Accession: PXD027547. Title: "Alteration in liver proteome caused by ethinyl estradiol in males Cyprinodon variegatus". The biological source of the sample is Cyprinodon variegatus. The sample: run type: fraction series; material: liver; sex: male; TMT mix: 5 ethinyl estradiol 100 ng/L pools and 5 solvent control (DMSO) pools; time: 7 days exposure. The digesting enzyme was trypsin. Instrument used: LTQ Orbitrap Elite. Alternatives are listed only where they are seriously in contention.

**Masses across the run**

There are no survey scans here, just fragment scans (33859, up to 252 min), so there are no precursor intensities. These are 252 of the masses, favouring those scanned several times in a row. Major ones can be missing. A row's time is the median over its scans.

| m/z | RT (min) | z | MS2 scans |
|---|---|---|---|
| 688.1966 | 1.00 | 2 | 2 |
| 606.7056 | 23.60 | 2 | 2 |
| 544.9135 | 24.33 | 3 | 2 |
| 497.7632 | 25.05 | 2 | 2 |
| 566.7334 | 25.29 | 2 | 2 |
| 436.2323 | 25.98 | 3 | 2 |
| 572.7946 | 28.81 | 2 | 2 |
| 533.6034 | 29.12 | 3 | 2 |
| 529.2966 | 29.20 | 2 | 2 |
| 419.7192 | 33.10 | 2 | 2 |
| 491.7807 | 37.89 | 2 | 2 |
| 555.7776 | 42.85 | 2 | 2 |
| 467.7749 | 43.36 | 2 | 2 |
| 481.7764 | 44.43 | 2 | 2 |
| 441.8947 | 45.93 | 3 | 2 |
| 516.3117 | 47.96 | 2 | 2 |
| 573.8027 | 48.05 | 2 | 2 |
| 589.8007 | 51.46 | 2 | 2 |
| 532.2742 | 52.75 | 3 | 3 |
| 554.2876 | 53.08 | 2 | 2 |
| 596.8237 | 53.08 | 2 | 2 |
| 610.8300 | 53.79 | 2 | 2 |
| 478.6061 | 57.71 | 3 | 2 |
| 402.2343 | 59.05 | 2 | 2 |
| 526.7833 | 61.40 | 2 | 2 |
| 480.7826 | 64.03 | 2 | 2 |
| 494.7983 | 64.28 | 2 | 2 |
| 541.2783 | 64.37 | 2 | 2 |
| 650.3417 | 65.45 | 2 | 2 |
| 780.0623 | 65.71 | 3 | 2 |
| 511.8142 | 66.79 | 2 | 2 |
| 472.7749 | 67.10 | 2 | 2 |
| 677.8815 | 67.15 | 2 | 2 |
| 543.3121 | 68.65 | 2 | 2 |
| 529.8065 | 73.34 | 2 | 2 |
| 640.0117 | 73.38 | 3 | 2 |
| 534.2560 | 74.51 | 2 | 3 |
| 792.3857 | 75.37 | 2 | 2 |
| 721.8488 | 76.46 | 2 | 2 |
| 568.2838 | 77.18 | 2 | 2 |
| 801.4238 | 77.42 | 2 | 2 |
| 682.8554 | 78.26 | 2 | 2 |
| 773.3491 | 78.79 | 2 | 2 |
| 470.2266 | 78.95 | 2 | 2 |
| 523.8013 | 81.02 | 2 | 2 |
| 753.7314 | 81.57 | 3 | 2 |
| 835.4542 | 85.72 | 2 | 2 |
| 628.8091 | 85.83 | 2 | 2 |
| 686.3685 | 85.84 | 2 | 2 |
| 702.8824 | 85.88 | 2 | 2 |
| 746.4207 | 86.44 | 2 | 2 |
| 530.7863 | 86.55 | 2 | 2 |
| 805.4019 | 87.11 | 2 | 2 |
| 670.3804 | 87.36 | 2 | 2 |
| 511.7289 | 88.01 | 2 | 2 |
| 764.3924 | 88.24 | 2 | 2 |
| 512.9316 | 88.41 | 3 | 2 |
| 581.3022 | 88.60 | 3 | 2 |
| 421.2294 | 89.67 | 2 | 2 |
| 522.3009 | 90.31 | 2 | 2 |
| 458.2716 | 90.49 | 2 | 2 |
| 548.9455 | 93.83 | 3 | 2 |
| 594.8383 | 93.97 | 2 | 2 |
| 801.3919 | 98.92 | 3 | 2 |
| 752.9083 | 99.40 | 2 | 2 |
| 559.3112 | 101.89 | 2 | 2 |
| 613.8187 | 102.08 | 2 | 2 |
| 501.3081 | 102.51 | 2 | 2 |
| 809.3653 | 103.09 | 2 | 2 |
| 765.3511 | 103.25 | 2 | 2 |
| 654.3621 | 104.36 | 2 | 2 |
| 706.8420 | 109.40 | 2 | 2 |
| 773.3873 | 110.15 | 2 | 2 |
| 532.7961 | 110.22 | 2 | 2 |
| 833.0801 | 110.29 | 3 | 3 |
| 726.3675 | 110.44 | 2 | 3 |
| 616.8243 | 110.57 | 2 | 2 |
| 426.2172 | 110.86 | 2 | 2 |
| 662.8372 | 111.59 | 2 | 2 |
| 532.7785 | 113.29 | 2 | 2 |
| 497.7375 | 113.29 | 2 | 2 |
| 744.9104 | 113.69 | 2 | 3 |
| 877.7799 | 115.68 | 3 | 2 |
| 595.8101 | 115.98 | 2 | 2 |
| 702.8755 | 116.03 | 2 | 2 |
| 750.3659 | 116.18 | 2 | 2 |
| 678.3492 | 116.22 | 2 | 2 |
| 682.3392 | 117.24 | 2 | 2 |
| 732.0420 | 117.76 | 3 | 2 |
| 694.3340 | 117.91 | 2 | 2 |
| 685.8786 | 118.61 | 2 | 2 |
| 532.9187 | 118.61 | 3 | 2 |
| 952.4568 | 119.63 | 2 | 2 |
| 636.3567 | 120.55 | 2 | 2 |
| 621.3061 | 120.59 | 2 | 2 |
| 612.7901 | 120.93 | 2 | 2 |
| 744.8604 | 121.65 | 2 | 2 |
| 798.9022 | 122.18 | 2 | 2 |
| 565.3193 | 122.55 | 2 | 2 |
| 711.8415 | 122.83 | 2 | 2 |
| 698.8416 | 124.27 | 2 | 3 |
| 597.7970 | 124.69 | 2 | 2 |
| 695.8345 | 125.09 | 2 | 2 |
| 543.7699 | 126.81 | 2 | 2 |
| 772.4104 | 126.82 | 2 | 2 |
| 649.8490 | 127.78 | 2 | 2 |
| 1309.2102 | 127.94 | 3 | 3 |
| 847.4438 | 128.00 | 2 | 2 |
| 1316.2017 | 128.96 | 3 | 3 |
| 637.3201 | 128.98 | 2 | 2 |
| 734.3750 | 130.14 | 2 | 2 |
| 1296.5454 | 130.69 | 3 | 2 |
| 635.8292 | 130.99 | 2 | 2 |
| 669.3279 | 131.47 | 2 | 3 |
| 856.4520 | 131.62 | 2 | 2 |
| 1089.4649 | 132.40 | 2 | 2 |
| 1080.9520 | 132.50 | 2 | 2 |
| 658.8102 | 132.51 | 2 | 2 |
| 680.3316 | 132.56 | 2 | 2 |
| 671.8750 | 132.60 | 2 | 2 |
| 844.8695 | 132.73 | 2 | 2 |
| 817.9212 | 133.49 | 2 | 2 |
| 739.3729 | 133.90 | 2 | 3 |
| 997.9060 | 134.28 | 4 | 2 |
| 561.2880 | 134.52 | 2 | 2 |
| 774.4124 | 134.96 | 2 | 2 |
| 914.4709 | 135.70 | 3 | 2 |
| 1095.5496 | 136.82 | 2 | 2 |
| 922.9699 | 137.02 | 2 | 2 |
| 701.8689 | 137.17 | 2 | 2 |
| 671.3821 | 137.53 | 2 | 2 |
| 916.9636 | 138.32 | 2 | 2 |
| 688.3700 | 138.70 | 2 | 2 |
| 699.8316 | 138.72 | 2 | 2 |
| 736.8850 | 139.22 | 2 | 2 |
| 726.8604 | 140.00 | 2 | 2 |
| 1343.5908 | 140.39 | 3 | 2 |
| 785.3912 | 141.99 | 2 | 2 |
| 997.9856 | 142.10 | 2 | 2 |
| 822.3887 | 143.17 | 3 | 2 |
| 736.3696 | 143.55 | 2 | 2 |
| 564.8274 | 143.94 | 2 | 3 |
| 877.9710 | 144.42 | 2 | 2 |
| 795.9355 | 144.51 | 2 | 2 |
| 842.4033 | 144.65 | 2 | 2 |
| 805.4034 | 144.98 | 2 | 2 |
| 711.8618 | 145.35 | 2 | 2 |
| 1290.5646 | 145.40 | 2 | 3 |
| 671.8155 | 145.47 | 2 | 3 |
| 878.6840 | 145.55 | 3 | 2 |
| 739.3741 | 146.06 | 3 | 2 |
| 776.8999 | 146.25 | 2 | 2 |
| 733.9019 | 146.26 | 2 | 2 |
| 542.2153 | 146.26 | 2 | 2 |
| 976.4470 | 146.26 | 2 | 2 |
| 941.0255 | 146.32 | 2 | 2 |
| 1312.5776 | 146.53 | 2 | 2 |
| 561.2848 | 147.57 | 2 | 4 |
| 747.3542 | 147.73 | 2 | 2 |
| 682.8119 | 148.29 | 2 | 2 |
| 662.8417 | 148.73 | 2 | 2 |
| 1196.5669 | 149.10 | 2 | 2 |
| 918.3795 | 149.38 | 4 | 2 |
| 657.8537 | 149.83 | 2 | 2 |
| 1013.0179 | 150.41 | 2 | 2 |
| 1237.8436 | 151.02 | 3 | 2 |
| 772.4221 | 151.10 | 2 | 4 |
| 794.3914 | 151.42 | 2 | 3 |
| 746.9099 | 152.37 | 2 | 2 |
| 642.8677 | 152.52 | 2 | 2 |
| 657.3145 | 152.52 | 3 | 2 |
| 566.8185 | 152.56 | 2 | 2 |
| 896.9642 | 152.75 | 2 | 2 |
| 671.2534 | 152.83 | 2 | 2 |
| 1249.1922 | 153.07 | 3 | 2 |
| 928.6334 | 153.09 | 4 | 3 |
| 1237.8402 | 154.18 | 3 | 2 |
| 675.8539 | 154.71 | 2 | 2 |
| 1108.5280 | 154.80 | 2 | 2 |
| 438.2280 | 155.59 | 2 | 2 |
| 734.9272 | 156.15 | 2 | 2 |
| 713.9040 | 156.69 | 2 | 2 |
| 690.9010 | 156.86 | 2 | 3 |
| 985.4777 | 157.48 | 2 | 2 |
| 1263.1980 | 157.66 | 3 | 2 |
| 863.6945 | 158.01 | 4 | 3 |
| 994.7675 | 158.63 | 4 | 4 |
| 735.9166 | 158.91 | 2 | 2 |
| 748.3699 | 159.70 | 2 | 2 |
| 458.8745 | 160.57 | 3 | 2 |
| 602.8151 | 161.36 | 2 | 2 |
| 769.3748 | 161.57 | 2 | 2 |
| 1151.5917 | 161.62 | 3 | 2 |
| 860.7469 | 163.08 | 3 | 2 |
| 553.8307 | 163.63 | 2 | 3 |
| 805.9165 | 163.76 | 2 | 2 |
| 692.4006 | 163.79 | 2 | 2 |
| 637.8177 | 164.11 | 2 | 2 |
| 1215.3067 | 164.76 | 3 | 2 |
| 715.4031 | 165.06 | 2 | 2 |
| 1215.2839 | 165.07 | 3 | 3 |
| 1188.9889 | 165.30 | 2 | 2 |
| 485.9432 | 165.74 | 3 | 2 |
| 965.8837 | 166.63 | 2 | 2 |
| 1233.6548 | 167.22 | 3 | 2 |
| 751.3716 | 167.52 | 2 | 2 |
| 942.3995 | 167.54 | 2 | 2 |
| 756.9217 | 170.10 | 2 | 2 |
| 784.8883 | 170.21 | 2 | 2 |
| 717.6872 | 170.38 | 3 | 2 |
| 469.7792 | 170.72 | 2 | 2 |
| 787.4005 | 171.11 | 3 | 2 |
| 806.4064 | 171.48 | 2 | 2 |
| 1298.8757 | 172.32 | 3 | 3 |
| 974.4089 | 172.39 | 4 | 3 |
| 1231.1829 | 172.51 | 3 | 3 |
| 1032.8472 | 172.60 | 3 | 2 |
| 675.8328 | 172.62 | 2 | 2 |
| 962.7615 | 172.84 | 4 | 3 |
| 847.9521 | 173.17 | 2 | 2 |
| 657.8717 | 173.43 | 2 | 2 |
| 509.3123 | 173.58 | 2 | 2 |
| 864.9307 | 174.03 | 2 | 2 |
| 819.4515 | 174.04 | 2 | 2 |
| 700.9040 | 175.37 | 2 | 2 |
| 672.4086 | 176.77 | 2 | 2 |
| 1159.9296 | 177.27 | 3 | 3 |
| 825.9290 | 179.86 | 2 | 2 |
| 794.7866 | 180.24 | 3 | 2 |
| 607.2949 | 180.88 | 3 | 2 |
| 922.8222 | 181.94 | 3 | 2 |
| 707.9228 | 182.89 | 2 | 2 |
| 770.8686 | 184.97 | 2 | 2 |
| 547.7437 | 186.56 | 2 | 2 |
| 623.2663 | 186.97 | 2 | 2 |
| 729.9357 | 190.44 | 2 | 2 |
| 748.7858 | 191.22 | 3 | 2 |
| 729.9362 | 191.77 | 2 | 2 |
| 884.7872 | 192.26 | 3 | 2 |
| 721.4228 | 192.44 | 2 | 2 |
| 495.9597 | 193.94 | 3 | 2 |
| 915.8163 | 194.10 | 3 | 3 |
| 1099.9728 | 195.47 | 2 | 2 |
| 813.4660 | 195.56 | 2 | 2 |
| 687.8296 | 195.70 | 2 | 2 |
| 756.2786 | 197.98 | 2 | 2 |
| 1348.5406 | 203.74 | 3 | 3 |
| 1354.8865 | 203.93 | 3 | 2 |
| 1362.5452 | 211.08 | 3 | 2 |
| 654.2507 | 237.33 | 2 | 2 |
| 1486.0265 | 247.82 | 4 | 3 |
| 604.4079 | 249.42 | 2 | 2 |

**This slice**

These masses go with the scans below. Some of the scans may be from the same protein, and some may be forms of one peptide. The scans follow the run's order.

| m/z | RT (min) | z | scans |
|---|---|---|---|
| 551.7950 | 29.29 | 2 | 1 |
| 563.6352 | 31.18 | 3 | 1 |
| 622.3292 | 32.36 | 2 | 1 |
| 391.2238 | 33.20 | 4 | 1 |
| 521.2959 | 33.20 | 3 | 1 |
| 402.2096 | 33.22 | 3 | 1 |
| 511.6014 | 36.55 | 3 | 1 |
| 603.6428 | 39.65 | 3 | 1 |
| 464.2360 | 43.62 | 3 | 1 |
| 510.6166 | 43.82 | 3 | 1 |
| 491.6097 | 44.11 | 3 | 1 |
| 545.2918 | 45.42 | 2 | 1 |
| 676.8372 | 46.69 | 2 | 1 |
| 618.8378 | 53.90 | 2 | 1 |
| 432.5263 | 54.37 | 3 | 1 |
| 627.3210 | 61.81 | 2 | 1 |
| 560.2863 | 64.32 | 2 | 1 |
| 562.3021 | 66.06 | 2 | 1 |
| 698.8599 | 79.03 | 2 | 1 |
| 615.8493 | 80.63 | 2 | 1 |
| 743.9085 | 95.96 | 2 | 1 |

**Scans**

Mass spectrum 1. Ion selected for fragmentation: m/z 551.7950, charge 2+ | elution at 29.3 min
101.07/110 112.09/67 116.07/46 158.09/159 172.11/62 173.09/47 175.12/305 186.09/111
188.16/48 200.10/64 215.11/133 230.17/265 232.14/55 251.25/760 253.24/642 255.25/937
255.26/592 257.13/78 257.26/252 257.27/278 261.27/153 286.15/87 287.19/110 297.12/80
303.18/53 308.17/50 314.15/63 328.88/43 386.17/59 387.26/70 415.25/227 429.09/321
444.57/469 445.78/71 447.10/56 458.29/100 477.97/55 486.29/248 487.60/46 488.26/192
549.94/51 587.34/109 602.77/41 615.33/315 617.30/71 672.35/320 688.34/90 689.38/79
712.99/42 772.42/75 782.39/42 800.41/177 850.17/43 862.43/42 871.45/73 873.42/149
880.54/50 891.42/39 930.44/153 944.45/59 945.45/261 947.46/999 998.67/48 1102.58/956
Assignment: [TMT6plex]-GQAEGQAGR
Reliability: 99%
Assigned peaks: 101.07 immonium Q | 112.09 immonium R-NH3 | 158.09 y1-NH3+ | 175.12 y1+ | 215.11 y2-NH3+ | 230.17 cleaved tag | 232.14 y2+ | 257.13 internal GQA | 286.15 y3-NH3+ | 287.19 b1+ | 303.18 y3+ | 314.15 internal GQAG | 386.17 internal QAEG | 387.26 a2+ | 415.25 b2+ | 458.29 a3+ | 486.29 b3+ | 488.26 y5+ | 587.34 a4+ | 615.33 b4+ | 617.30 y6+ | 672.35 b5+ | 688.34 y7+ | 772.42 a6+ | 800.41 b6+ | 871.45 b7+ | 1102.58 precursor+

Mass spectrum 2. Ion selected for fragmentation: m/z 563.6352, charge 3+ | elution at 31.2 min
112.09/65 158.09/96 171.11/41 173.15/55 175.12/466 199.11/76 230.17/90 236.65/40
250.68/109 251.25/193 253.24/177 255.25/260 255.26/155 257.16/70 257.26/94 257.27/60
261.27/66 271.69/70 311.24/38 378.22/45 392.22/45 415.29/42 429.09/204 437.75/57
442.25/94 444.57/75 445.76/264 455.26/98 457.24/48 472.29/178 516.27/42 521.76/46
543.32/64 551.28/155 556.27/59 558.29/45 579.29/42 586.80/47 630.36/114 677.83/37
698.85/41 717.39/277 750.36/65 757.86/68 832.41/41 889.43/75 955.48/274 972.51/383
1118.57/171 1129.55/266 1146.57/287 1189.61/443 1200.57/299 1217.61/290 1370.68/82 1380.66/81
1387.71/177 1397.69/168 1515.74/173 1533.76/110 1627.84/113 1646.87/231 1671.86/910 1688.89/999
Assignment: [TMT6plex]-RREEGDSSAPTVR
Reliability: 99%
Assigned peaks: 112.09 immonium R-NH3 | 158.09 y1-NH3+ | 175.12 y1+ | 230.17 cleaved tag | 236.65 y4++ | 257.16 y2-NH3+ | 271.69 b2++ | 392.22 b4-NH3++ | 455.26 y4-NH3+ | 472.29 y4+ | 521.76 b7-NH3++ | 543.32 y5+ | 630.36 y6+ | 717.39 y7+ | 832.41 y8+ | 889.43 y9+ | 955.48 b6-NH3+ | 972.51 b6+ | 1118.57 a8+ | 1129.55 b8-NH3+ | 1146.57 b8+ | 1189.61 a9+ | 1217.61 b9+ | 1397.69 b11-H2O+ | 1688.89 precursor+

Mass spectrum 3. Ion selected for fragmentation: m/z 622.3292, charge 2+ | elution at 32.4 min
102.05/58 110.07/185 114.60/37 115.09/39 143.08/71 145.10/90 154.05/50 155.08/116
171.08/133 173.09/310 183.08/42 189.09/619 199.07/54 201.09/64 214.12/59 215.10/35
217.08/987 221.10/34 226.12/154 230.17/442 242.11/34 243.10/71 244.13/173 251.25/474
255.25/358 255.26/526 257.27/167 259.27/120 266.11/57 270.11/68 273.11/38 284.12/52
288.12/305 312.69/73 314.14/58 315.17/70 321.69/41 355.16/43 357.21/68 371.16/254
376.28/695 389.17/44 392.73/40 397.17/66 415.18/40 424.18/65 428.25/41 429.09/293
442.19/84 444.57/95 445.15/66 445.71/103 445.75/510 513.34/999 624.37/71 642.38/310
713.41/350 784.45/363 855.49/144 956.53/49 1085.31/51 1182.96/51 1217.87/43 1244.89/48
Assignment: SEATAAAEHK[TMT6plex]
Reliability: 99%
Assigned peaks: 102.05 immonium E | 110.07 immonium H | 115.09 internal AA-CO | 143.08 internal AA | 145.10 internal AT-CO | 155.08 internal AT-H2O | 173.09 internal AT | 183.08 internal EA-H2O | 189.09 a2+ | 199.07 b2-H2O+ | 201.09 internal EA | 214.12 internal AAA | 217.08 b2+ | 226.12 internal ATA-H2O | 230.17 cleaved tag | 244.13 internal ATA | 270.11 b3-H2O+ | 288.12 b3+ | 315.17 internal ATAA | 371.16 b4-H2O+ | 376.28 y1+ | 389.17 b4+ | 392.73 y5++ | 428.25 y6++ | 442.19 b5-H2O+ | 513.34 y2+ | 624.37 y3-H2O+ | 642.38 y3+ | 713.41 y4+ | 784.45 y5+ | 855.49 y6+ | 956.53 y7+

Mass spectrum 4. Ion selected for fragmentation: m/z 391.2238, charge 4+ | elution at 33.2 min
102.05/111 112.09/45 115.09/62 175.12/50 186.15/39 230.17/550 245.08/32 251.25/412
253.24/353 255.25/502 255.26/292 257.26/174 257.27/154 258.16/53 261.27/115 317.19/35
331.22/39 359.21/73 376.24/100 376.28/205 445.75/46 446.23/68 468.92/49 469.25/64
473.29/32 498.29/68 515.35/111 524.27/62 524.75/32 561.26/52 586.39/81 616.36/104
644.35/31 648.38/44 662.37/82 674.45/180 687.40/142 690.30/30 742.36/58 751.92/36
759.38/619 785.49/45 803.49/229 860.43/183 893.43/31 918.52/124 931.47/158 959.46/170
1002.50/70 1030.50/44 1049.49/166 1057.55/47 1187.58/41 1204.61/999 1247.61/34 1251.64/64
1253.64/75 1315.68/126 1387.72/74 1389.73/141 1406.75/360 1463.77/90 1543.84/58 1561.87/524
Assignment: [TMT6plex]-EREDEAARK[TMT6plex]
Reliability: 99%
Assigned peaks: 102.05 immonium E | 112.09 immonium R-NH3 | 230.17 cleaved tag | 258.16 b2++ | 331.22 a1+ | 359.21 b1+ | 376.28 y1+ | 498.29 b2-NH3+ | 515.35 y2-NH3+ | 586.39 y3-NH3+ | 616.36 a3+ | 644.35 b3+ | 674.45 y4+ | 742.36 b4-NH3+ | 759.38 b4+ | 785.49 y5-H2O+ | 803.49 y5+ | 918.52 y6+ | 931.47 a6+ | 959.46 b6+ | 1002.50 a7+ | 1030.50 b7+ | 1561.87 precursor+

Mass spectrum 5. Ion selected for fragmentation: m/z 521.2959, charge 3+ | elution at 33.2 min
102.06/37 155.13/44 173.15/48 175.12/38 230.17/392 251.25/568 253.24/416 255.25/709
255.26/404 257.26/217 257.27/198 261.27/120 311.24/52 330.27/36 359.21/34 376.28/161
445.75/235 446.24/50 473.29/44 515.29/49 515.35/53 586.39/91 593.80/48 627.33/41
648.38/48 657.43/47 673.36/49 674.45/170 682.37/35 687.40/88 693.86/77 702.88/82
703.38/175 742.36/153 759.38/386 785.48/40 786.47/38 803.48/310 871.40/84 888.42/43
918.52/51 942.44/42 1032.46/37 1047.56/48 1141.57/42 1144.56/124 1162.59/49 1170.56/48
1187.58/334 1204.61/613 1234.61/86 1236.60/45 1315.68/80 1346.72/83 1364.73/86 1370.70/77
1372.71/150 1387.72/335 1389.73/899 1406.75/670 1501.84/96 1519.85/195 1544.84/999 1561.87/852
The same neutral mass as scan 4, in a different charge state and at about the same time. Shared peaks include scan 4's b1+, b4+, y1+, y4+, y5+ and y6+.
Assignment: [TMT6plex]-EREDEAARK[TMT6plex]
Reliability: 99%
Assigned peaks: 102.06 immonium E | 230.17 cleaved tag | 359.21 b1+ | 376.28 y1+ | 515.29 precursor-H2O+++ | 515.35 y2-NH3+ | 586.39 y3-NH3+ | 593.80 b8++ | 627.33 b3-NH3+ | 657.43 y4-NH3+ | 674.45 y4+ | 742.36 b4-NH3+ | 759.38 b4+ | 785.48 y5-H2O+ | 786.47 y5-NH3+ | 803.48 y5+ | 871.40 b5-NH3+ | 888.42 b5+ | 918.52 y6+ | 942.44 b6-NH3+ | 1047.56 y7+ | 1561.87 precursor+

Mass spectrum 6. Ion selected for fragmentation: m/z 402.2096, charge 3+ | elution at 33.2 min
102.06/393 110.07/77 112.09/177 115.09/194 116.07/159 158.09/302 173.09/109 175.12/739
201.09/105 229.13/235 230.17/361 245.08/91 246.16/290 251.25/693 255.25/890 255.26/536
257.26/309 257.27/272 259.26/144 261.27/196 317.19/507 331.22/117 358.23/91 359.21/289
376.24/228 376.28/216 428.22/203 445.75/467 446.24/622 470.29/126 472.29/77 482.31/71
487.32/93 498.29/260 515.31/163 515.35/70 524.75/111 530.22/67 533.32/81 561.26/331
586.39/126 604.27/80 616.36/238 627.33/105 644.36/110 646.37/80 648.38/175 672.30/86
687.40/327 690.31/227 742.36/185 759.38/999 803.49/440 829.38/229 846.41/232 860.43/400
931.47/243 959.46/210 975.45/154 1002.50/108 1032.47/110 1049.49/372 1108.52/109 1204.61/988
Compared with scan 5, this peptide measures about 357.26 Da lighter. The peaks in common include that scan's b1+ and b4+. Shifted by that mass: scan 5's y4+ to 317.19 (y3+ here), y5+ to 446.24 (y4+ here), y6+ to 561.26 (y5+ here), y7+ to 690.31 (y6+ here).
Assignment: [TMT6plex]-EREDEAAR
Reliability: 99%
Assigned peaks: 102.06 immonium E | 112.09 immonium R-NH3 | 158.09 y1-NH3+ | 173.09 internal EA-CO | 175.12 y1+ | 201.09 internal EA | 229.13 y2-NH3+ | 230.17 cleaved tag | 245.08 internal ED | 246.16 y2+ | 317.19 y3+ | 331.22 a1+ | 359.21 b1+ | 428.22 y4-H2O+ | 446.24 y4+ | 487.32 a2+ | 498.29 b2-NH3+ | 515.31 b2+ | 530.22 internal REDE | 561.26 y5+ | 616.36 a3+ | 627.33 b3-NH3+ | 644.36 b3+ | 672.30 y6-H2O+ | 690.31 y6+ | 742.36 b4-NH3+ | 759.38 b4+ | 829.38 y7-NH3+ | 846.41 y7+ | 931.47 a6+ | 959.46 b6+ | 1204.61 precursor+

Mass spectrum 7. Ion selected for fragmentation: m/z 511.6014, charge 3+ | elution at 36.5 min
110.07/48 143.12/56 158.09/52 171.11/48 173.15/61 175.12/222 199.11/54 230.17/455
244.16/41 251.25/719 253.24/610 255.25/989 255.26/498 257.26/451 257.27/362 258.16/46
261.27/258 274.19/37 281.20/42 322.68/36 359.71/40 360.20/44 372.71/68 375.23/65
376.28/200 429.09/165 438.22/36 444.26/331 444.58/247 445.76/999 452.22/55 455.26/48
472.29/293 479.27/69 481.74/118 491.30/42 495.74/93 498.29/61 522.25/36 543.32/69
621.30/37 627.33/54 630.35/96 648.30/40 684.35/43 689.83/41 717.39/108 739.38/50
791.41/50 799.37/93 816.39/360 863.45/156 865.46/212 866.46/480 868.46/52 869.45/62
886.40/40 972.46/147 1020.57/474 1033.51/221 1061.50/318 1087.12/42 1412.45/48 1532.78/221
Compared with scan 2, the neutral mass is about 156.10 Da lighter. The peaks in common include scan 2's y1+, y4+, y5+, y6+ and y7+. Moved by the same mass: scan 2's b6+ to 816.39 (b5+ here), b9+ to 1061.50 (b8+ here).
Assignment: [TMT6plex]-REEGDSSAPTVR
Reliability: 99%
Assigned peaks: 158.09 y1-NH3+ | 175.12 y1+ | 230.17 cleaved tag | 258.16 b2++ | 274.19 y2+ | 322.68 b3++ | 375.23 y3+ | 452.22 b6++ | 455.26 y4-NH3+ | 472.29 y4+ | 495.74 b7++ | 498.29 b2-NH3+ | 522.25 b8-H2O++ | 543.32 y5+ | 621.30 b10-H2O++ | 627.33 b3-NH3+ | 630.35 y6+ | 684.35 b4-NH3+ | 717.39 y7+ | 799.37 b5-NH3+ | 816.39 b5+ | 886.40 b6-NH3+ | 972.46 b7-H2O+ | 1033.51 a8+ | 1061.50 b8+ | 1532.78 precursor+

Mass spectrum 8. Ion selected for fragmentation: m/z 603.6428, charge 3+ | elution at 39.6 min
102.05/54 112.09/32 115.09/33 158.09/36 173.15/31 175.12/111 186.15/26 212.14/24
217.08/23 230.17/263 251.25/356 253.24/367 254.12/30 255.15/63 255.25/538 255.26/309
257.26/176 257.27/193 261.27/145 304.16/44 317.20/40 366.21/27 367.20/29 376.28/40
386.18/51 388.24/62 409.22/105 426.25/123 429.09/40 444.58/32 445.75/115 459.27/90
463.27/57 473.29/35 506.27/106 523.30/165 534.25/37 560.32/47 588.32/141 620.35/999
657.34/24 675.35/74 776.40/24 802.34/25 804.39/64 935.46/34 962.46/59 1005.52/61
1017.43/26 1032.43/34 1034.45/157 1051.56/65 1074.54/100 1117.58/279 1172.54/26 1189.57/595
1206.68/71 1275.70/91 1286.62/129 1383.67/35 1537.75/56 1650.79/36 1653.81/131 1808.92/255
Assignment: [TMT6plex]-SAAESEGGRDPPPGPR
Reliability: 99%
Assigned peaks: 102.05 immonium E | 112.09 immonium R-NH3 | 158.09 y1-NH3+ | 175.12 y1+ | 217.08 internal ES | 230.17 cleaved tag | 255.15 y2-NH3+ | 317.20 b1+ | 386.18 internal GGRD | 388.24 b2+ | 409.22 y4-NH3+ | 426.25 y4+ | 459.27 b3+ | 506.27 y5-NH3+ | 523.30 y5+ | 560.32 a4+ | 588.32 b4+ | 620.35 y6+ | 657.34 b5-H2O+ | 675.35 b5+ | 776.40 a6+ | 804.39 b6+ | 1005.52 y10+ | 1074.54 b9+ | 1172.54 b10-NH3+ | 1189.57 b10+ | 1286.62 b11+ | 1383.67 b12+ | 1537.75 b14+ | 1808.92 precursor+

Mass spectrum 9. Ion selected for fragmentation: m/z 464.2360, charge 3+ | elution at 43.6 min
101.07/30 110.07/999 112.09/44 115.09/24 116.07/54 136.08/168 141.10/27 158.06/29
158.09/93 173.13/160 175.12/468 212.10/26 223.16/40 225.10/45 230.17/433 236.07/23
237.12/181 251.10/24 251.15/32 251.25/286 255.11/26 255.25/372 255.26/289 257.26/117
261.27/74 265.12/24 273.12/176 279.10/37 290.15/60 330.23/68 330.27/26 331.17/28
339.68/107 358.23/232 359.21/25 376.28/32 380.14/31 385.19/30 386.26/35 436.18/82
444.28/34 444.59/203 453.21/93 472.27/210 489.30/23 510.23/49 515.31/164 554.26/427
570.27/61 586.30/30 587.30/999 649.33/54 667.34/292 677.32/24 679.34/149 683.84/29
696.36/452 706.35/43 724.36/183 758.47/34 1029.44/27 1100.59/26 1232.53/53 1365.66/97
Assignment: [TMT6plex]-QNDHLTYDR
Reliability: 99%
Assigned peaks: 101.07 immonium Q | 110.07 immonium H | 112.09 immonium R-NH3 | 136.08 immonium Y | 158.09 y1-NH3+ | 175.12 y1+ | 223.16 internal HL-CO | 230.17 cleaved tag | 237.12 internal TY-CO | 251.10 internal YD-CO | 251.15 internal HL | 265.12 internal TY | 273.12 y2-NH3+ | 279.10 internal YD | 290.15 y2+ | 330.23 a1+ | 358.23 b1+ | 380.14 internal TYD | 436.18 y3-NH3+ | 444.28 a2+ | 453.21 y3+ | 472.27 b2+ | 554.26 y4+ | 570.27 b3-NH3+ | 587.30 b3+ | 649.33 y5-H2O+ | 667.34 y5+ | 696.36 a4+ | 706.35 b4-H2O+ | 724.36 b4+

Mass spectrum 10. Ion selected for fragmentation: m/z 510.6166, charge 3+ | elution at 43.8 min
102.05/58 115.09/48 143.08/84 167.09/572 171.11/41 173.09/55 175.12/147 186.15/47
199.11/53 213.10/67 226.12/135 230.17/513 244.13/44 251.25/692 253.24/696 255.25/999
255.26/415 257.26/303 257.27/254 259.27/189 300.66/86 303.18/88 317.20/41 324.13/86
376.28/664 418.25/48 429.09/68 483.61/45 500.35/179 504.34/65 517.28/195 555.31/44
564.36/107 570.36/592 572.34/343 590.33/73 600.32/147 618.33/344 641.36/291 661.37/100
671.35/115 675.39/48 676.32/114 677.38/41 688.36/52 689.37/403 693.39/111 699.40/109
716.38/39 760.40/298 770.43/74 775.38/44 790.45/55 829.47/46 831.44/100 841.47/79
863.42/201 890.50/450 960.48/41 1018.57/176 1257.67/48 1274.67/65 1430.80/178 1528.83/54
Assignment: [TMT6plex]-SEATAAAEH[Carbamidomethyl]K[TMT6plex]
Reliability: 90%
Assigned peaks: 102.05 immonium E | 226.12 internal ATA-H2O | 230.17 cleaved tag | 244.13 internal ATA | 317.20 b1+ | 376.28 y1+ | 418.25 a2+ | 517.28 b3+ | 570.36 y2+ | 590.33 a4+ | 600.32 b4-H2O+ | 618.33 b4+ | 661.37 a5+ | 671.35 b5-H2O+ | 689.37 b5+ | 699.40 y3+ | 760.40 b6+ | 770.43 y4+ | 831.44 b7+ | 841.47 y5+ | 960.48 b8+

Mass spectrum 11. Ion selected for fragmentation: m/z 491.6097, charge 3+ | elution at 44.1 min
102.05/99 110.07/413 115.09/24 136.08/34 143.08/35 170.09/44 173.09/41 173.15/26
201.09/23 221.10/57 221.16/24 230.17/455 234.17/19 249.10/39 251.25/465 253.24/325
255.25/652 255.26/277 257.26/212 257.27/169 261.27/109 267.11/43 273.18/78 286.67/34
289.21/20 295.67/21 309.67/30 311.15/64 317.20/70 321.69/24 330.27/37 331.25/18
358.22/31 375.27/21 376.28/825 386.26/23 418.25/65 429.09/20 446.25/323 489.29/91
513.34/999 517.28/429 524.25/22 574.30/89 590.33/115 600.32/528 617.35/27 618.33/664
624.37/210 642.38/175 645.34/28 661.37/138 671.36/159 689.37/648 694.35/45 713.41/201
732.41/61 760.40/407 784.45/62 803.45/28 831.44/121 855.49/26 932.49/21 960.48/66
Compared with scan 10, the neutral mass is about 57.02 Da lighter. Recurring here: that scan's b1+, b3+, b4+, b5+, b6+, b7+, b8+ and y1+. Shifted by that mass: that scan's y2+ to 513.34, y3+ to 642.38, y4+ to 713.41, y5+ to 784.45.
Assignment: [TMT6plex]-SEATAAAEHK[TMT6plex]
Reliability: 99%
Assigned peaks: 102.05 immonium E | 110.07 immonium H | 115.09 internal AA-CO | 143.08 internal AA | 173.09 internal AT | 201.09 internal EA | 230.17 cleaved tag | 249.10 internal EH-H2O | 267.11 internal EH | 289.21 a1+ | 317.20 b1+ | 321.69 y3++ | 376.28 y1+ | 418.25 a2+ | 446.25 b2+ | 489.29 a3+ | 513.34 y2+ | 517.28 b3+ | 590.33 a4+ | 600.32 b4-H2O+ | 618.33 b4+ | 624.37 y3-H2O+ | 642.38 y3+ | 661.37 a5+ | 671.36 b5-H2O+ | 689.37 b5+ | 713.41 y4+ | 732.41 a6+ | 760.40 b6+ | 784.45 y5+ | 803.45 a7+ | 831.44 b7+ | 855.49 y6+ | 932.49 a8+ | 960.48 b8+

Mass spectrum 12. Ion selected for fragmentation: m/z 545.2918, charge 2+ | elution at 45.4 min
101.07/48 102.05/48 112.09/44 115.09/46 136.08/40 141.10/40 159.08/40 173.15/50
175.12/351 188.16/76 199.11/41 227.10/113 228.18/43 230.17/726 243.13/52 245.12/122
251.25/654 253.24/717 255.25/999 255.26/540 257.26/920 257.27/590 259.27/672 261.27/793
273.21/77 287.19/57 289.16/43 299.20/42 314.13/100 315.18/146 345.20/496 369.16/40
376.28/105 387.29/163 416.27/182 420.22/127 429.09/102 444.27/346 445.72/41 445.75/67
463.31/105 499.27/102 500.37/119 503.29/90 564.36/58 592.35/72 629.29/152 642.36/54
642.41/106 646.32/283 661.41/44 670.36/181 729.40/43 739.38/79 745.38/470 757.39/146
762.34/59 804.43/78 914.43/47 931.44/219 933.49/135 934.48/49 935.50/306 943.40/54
Assignment: [TMT6plex]-DVPESASR
Reliability: 75%
Assigned peaks: 102.05 immonium E | 112.09 immonium R-NH3 | 175.12 y1+ | 230.17 cleaved tag | 245.12 y2-NH3+ | 314.13 internal PES | 315.18 y3-H2O+ | 345.20 b1+ | 416.27 a2+ | 420.22 y4+ | 444.27 b2+ | 629.29 y6-NH3+ | 642.36 a4+ | 646.32 y6+ | 670.36 b4+ | 729.40 a5+ | 739.38 b5-H2O+ | 745.38 y7+ | 757.39 b5+

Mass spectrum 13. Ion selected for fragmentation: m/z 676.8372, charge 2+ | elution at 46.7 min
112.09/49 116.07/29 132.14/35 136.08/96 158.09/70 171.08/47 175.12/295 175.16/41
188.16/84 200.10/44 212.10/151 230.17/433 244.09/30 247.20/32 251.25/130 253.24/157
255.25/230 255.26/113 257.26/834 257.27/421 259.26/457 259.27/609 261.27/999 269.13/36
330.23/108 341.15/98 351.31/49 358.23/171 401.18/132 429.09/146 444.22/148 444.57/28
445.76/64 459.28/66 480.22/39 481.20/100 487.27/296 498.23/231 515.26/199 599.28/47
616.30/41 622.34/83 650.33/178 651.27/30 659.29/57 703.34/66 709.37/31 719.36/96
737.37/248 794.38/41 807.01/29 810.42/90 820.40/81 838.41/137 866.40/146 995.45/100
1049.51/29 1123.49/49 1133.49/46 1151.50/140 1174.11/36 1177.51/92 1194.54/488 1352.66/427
Assignment: [TMT6plex]-QEYSTPNER
Reliability: 99%
Assigned peaks: 112.09 immonium R-NH3 | 136.08 immonium Y | 158.09 y1-NH3+ | 175.12 y1+ | 230.17 cleaved tag | 330.23 a1+ | 341.15 internal PNE | 358.23 b1+ | 401.18 y3-NH3+ | 459.28 a2+ | 487.27 b2+ | 498.23 y8++ | 515.26 y4+ | 599.28 y5-NH3+ | 616.30 y5+ | 622.34 a3+ | 650.33 b3+ | 703.34 y6+ | 709.37 a4+ | 719.36 b4-H2O+ | 737.37 b4+ | 810.42 a5+ | 820.40 b5-H2O+ | 838.41 b5+ | 866.40 y7+ | 995.45 y8+ | 1049.51 b7+ | 1352.66 precursor+

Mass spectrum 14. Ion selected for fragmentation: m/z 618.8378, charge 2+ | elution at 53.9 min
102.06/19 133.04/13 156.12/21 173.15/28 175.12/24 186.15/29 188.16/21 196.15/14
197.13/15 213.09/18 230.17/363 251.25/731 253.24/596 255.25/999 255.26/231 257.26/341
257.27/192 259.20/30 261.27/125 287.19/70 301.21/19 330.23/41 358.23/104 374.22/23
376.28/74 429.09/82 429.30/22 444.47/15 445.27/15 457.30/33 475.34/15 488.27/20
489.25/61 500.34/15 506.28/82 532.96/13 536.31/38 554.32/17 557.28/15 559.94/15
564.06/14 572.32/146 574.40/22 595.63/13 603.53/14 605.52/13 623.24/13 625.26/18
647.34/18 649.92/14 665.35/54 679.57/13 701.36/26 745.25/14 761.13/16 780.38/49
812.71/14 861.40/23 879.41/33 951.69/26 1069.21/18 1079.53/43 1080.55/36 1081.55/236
Assignment: [TMT6plex]-GAVDEC[Carbamidomethyl]K[TMT6plex]
Reliability: 80%
Assigned peaks: 102.06 immonium E | 133.04 immonium C(cam) | 230.17 cleaved tag | 259.20 a1+ | 287.19 b1+ | 330.23 a2+ | 358.23 b2+ | 376.28 y1+ | 429.30 a3+ | 457.30 b3+ | 536.31 y2+ | 554.32 b4-H2O+ | 572.32 b4+ | 647.34 y3-H2O+ | 665.35 y3+ | 701.36 b5+ | 780.38 y4+ | 861.40 b6+

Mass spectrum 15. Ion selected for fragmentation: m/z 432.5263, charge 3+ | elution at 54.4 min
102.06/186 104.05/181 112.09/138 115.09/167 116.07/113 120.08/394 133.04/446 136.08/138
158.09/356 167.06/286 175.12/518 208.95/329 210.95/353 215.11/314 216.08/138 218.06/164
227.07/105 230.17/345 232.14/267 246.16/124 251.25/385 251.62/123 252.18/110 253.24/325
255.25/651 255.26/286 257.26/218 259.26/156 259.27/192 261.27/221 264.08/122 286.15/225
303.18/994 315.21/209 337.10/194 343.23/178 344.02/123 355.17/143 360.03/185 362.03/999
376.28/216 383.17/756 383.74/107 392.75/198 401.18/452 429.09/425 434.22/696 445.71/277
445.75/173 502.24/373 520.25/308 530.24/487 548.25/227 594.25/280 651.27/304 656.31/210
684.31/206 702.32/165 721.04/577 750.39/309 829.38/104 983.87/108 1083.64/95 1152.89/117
Assignment: EDRFPGC[Carbamidomethyl]MAGR
Reliability: 99%
Assigned peaks: 102.06 a1+ | 104.05 immonium M | 112.09 immonium R-NH3 | 120.08 immonium F | 133.04 immonium C(cam) | 158.09 y1-NH3+ | 175.12 y1+ | 215.11 y2-NH3+ | 227.07 b2-H2O+ | 232.14 y2+ | 286.15 y3-NH3+ | 303.18 y3+ | 383.17 b3-H2O+ | 401.18 b3+ | 434.22 y4+ | 520.25 a4+ | 530.24 b4-H2O+ | 548.25 b4+ | 594.25 y5+ | 651.27 y6+ | 684.31 b6-H2O+ | 702.32 b6+

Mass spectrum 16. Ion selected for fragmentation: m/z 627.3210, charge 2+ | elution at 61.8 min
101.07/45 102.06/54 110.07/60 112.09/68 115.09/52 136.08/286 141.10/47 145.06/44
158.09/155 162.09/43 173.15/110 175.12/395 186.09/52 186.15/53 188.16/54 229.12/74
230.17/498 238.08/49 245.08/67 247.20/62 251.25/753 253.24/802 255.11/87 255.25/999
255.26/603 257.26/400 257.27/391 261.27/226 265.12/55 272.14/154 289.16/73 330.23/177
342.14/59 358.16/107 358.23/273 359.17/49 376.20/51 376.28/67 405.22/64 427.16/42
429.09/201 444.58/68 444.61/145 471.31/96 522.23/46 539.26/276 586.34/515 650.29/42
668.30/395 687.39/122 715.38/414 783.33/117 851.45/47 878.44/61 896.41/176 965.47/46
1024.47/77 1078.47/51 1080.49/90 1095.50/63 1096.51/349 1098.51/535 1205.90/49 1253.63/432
Assignment: [TMT6plex]-QLDEYSNR
Reliability: 99%
Assigned peaks: 101.07 immonium Q | 102.06 immonium E | 112.09 immonium R-NH3 | 136.08 immonium Y | 158.09 y1-NH3+ | 175.12 y1+ | 230.17 cleaved tag | 272.14 y2-NH3+ | 289.16 y2+ | 330.23 a1+ | 358.16 internal LDE | 358.23 b1+ | 359.17 y3-NH3+ | 376.20 y3+ | 471.31 b2+ | 522.23 y4-NH3+ | 539.26 y4+ | 586.34 b3+ | 650.29 y5-H2O+ | 668.30 y5+ | 687.39 a4+ | 715.38 b4+ | 783.33 y6+ | 878.44 b5+ | 896.41 y7+ | 965.47 b6+ | 1253.63 precursor+

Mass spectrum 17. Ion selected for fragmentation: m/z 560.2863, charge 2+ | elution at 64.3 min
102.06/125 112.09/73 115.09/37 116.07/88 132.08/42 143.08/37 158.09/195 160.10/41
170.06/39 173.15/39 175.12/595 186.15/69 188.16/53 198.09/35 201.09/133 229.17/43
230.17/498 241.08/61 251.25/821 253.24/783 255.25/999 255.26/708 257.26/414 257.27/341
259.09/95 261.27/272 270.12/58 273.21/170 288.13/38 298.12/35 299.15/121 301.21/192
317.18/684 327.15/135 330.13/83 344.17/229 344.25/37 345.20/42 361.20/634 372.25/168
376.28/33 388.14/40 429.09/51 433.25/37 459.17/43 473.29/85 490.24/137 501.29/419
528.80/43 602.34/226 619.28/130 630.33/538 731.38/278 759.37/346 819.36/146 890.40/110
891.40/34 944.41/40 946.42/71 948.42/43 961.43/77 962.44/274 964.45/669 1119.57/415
Assignment: [TMT6plex]-AAEEEWR
Reliability: 99%
Assigned peaks: 102.06 immonium E | 112.09 immonium R-NH3 | 158.09 y1-NH3+ | 175.12 y1+ | 230.17 cleaved tag | 273.21 a1+ | 301.21 b1+ | 330.13 internal AEE | 344.17 y2-NH3+ | 344.25 a2+ | 361.20 y2+ | 372.25 b2+ | 388.14 internal EEE | 459.17 internal AEEE | 473.29 a3+ | 490.24 y3+ | 501.29 b3+ | 602.34 a4+ | 619.28 y4+ | 630.33 b4+ | 731.38 a5+ | 759.37 b5+ | 819.36 y6+ | 1119.57 precursor+

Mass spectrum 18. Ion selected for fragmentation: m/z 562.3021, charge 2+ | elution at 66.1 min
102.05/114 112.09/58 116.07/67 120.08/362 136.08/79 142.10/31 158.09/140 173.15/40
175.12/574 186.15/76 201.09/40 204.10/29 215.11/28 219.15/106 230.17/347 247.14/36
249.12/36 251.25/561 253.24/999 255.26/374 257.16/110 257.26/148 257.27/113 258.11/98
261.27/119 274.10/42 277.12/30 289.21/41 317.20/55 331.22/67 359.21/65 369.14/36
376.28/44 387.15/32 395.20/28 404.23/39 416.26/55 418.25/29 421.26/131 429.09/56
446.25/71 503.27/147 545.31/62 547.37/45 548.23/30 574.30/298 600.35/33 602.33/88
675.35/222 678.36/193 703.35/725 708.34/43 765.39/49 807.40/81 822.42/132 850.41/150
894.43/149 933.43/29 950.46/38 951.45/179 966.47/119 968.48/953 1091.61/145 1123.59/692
Assignment: [TMT6plex]-SEGAEFVR
Reliability: 99%
Assigned peaks: 102.05 immonium E | 112.09 immonium R-NH3 | 120.08 immonium F | 158.09 y1-NH3+ | 175.12 y1+ | 230.17 cleaved tag | 257.16 y2-NH3+ | 258.11 internal EGA | 289.21 a1+ | 317.20 b1+ | 387.15 internal EGAE | 404.23 y3-NH3+ | 418.25 a2+ | 421.26 y3+ | 446.25 b2+ | 503.27 b3+ | 574.30 b4+ | 675.35 a5+ | 678.36 y6+ | 703.35 b5+ | 807.40 y7+ | 822.42 a6+ | 850.41 b6+ | 1123.59 precursor+

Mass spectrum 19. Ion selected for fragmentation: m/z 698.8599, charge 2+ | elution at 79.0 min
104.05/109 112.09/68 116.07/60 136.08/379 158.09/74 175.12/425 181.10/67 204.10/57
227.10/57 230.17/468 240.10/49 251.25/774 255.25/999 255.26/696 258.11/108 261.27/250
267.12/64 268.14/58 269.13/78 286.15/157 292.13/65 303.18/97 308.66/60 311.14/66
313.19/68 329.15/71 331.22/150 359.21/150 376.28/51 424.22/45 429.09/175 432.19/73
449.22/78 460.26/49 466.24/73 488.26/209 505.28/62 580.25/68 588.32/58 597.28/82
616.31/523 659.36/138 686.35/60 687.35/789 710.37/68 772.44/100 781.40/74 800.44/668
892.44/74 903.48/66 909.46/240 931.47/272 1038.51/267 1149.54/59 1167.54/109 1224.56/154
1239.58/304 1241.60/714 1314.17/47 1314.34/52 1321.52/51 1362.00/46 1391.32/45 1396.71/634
Assignment: [TMT6plex]-EEQALMYQR
Reliability: 99%
Assigned peaks: 104.05 immonium M | 112.09 immonium R-NH3 | 136.08 immonium Y | 158.09 y1-NH3+ | 175.12 y1+ | 230.17 cleaved tag | 240.10 internal EQ-H2O | 258.11 internal EQ | 286.15 y2-NH3+ | 292.13 internal YQ | 303.18 y2+ | 311.14 internal EQA-H2O | 313.19 internal QAL | 329.15 internal EQA | 331.22 a1+ | 359.21 b1+ | 449.22 y3-NH3+ | 460.26 a2+ | 466.24 y3+ | 488.26 b2+ | 580.25 y4-NH3+ | 588.32 a3+ | 597.28 y4+ | 616.31 b3+ | 659.36 a4+ | 687.35 b4+ | 710.37 y5+ | 772.44 a5+ | 781.40 y6+ | 800.44 b5+ | 892.44 y7-NH3+ | 903.48 a6+ | 909.46 y7+ | 931.47 b6+ | 1038.51 y8+ | 1396.71 precursor+

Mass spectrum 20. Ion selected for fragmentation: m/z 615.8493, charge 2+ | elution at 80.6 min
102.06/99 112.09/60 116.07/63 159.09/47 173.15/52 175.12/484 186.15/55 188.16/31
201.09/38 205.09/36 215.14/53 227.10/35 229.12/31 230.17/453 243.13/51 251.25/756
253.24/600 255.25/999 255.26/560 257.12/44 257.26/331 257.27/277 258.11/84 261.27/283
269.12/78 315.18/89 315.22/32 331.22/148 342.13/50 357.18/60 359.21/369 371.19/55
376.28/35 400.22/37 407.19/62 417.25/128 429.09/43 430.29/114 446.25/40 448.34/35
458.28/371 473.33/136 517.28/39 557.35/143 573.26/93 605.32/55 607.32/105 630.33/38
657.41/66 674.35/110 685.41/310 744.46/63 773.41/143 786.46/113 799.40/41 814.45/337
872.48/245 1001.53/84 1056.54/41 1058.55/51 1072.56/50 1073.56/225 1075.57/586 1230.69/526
Assignment: [TMT6plex]-EVVGAELER
Reliability: 99%
Assigned peaks: 102.06 immonium E | 112.09 immonium R-NH3 | 175.12 y1+ | 230.17 cleaved tag | 258.11 internal GAE | 331.22 a1+ | 357.18 internal VGAE | 359.21 b1+ | 371.19 internal GAEL | 400.22 y3-NH3+ | 417.25 y3+ | 430.29 a2+ | 458.28 b2+ | 557.35 b3+ | 657.41 a5+ | 674.35 y6+ | 685.41 b5+ | 773.41 y7+ | 786.46 a6+ | 814.45 b6+ | 872.48 y8+ | 1230.69 precursor+

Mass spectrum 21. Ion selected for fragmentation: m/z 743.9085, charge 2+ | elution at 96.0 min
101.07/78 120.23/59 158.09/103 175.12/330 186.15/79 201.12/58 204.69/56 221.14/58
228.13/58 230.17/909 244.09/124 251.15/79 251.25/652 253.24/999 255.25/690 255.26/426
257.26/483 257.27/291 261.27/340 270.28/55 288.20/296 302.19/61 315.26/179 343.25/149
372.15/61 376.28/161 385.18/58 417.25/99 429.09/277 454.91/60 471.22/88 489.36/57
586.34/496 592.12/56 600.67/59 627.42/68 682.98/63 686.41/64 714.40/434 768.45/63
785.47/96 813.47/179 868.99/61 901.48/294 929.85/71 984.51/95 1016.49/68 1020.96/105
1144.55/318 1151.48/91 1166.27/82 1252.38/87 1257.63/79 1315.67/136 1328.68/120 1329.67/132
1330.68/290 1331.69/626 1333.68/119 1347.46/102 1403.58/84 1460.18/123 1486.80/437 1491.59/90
Assignment: [TMT6plex]-IQDQVQEELR
Reliability: 99%
Assigned peaks: 101.07 immonium Q | 158.09 y1-NH3+ | 175.12 y1+ | 230.17 cleaved tag | 288.20 y2+ | 315.26 a1+ | 343.25 b1+ | 372.15 internal QDQ | 417.25 y3+ | 471.22 internal QDQV | 586.34 b3+ | 686.41 a4+ | 714.40 b4+ | 785.47 a5+ | 813.47 b5+ | 901.48 y7+ | 1016.49 y8+ | 1486.80 precursor+

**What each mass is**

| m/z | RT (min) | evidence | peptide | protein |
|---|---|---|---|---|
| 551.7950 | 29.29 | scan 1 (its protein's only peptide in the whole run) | [TMT6plex]-GQAEGQAGR | Cingulin-like 1 (A0A3Q2CHJ4) (rests on one peptide) |
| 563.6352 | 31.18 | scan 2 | [TMT6plex]-RREEGDSSAPTVR | Ubiquitin carboxyl-terminal hydrolase (A0A3Q2EJ61) |
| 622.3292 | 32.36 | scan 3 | SEATAAAEHK[TMT6plex] | phosphoenolpyruvate carboxykinase (GTP) (A0A3Q2FEZ2) |
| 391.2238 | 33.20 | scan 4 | [TMT6plex]-EREDEAARK[TMT6plex] | phosphoenolpyruvate carboxykinase (GTP) (A0A3Q2FEZ2) |
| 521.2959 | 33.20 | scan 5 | [TMT6plex]-EREDEAARK[TMT6plex] | phosphoenolpyruvate carboxykinase (GTP) (A0A3Q2FEZ2) |
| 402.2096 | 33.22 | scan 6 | [TMT6plex]-EREDEAAR | phosphoenolpyruvate carboxykinase (GTP) (A0A3Q2FEZ2) |
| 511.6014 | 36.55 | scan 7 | [TMT6plex]-REEGDSSAPTVR | Ubiquitin carboxyl-terminal hydrolase (A0A3Q2EJ61) |
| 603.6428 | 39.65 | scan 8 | [TMT6plex]-SAAESEGGRDPPPGPR | Ubiquitin carboxyl-terminal hydrolase (A0A3Q2EJ61) |
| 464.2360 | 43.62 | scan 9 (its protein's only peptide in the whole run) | [TMT6plex]-QNDHLTYDR | Thiol methyltransferase 1A (A0A3Q2DLE0) (rests on one peptide) |
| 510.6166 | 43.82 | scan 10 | [TMT6plex]-SEATAAAEH[Carbamidomethyl]K[TMT6plex] | phosphoenolpyruvate carboxykinase (GTP) (A0A3Q2FEZ2) |
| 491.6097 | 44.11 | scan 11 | [TMT6plex]-SEATAAAEHK[TMT6plex] | phosphoenolpyruvate carboxykinase (GTP) (A0A3Q2FEZ2) |
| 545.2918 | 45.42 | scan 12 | [TMT6plex]-DVPESASR (uncertain) | Vitellogenin 5 (A0A3Q2GA16), if the peptide is right |
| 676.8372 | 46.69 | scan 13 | [TMT6plex]-QEYSTPNER | Vitellogenin 5 (A0A3Q2GA16) |
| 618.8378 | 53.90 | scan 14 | [TMT6plex]-GAVDEC[Carbamidomethyl]K[TMT6plex] (uncertain) | phosphoenolpyruvate carboxykinase (GTP) (A0A3Q2FEZ2), if the peptide is right |
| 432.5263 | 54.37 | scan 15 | EDRFPGC[Carbamidomethyl]MAGR | phosphoenolpyruvate carboxykinase (GTP) (A0A3Q2FEZ2) |
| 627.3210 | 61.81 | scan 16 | [TMT6plex]-QLDEYSNR | Arachidonate--CoA ligase (A0A3Q2CUZ2) |
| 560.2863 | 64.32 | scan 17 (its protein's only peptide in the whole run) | [TMT6plex]-AAEEEWR | Clathrin light chain (A0A3Q2FW24) (rests on one peptide) |
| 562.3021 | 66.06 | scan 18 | [TMT6plex]-SEGAEFVR | phosphoenolpyruvate carboxykinase (GTP) (A0A3Q2FEZ2) |
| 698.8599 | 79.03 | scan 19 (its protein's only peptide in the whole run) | [TMT6plex]-EEQALMYQR | Glutathione S-transferase rho (A0A3Q2D2X7) (rests on one peptide) |
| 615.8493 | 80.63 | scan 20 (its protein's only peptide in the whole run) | [TMT6plex]-EVVGAELER | Xaa-Pro aminopeptidase 1 (A0A3Q2EIP7) (rests on one peptide) |
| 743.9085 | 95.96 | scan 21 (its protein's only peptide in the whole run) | [TMT6plex]-IQDQVQEELR | Cytochrome P450 2K4-like (A0A3Q2DC04) (rests on one peptide) |

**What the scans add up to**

- Scans 2, 7 and 8: 3 peptides of Ubiquitin carboxyl-terminal hydrolase (A0A3Q2EJ61). These scans cover residues 506-518 and 749-764 of its 829 residues.
- Scans 3, 4, 5, 6, 10, 11, 15 and 18: 5 peptides of phosphoenolpyruvate carboxykinase (GTP) (A0A3Q2FEZ2). These scans cover residues 135-145, 193-200, 470-479 and 557-565 of its 635 residues. Scan 14 may belong here too.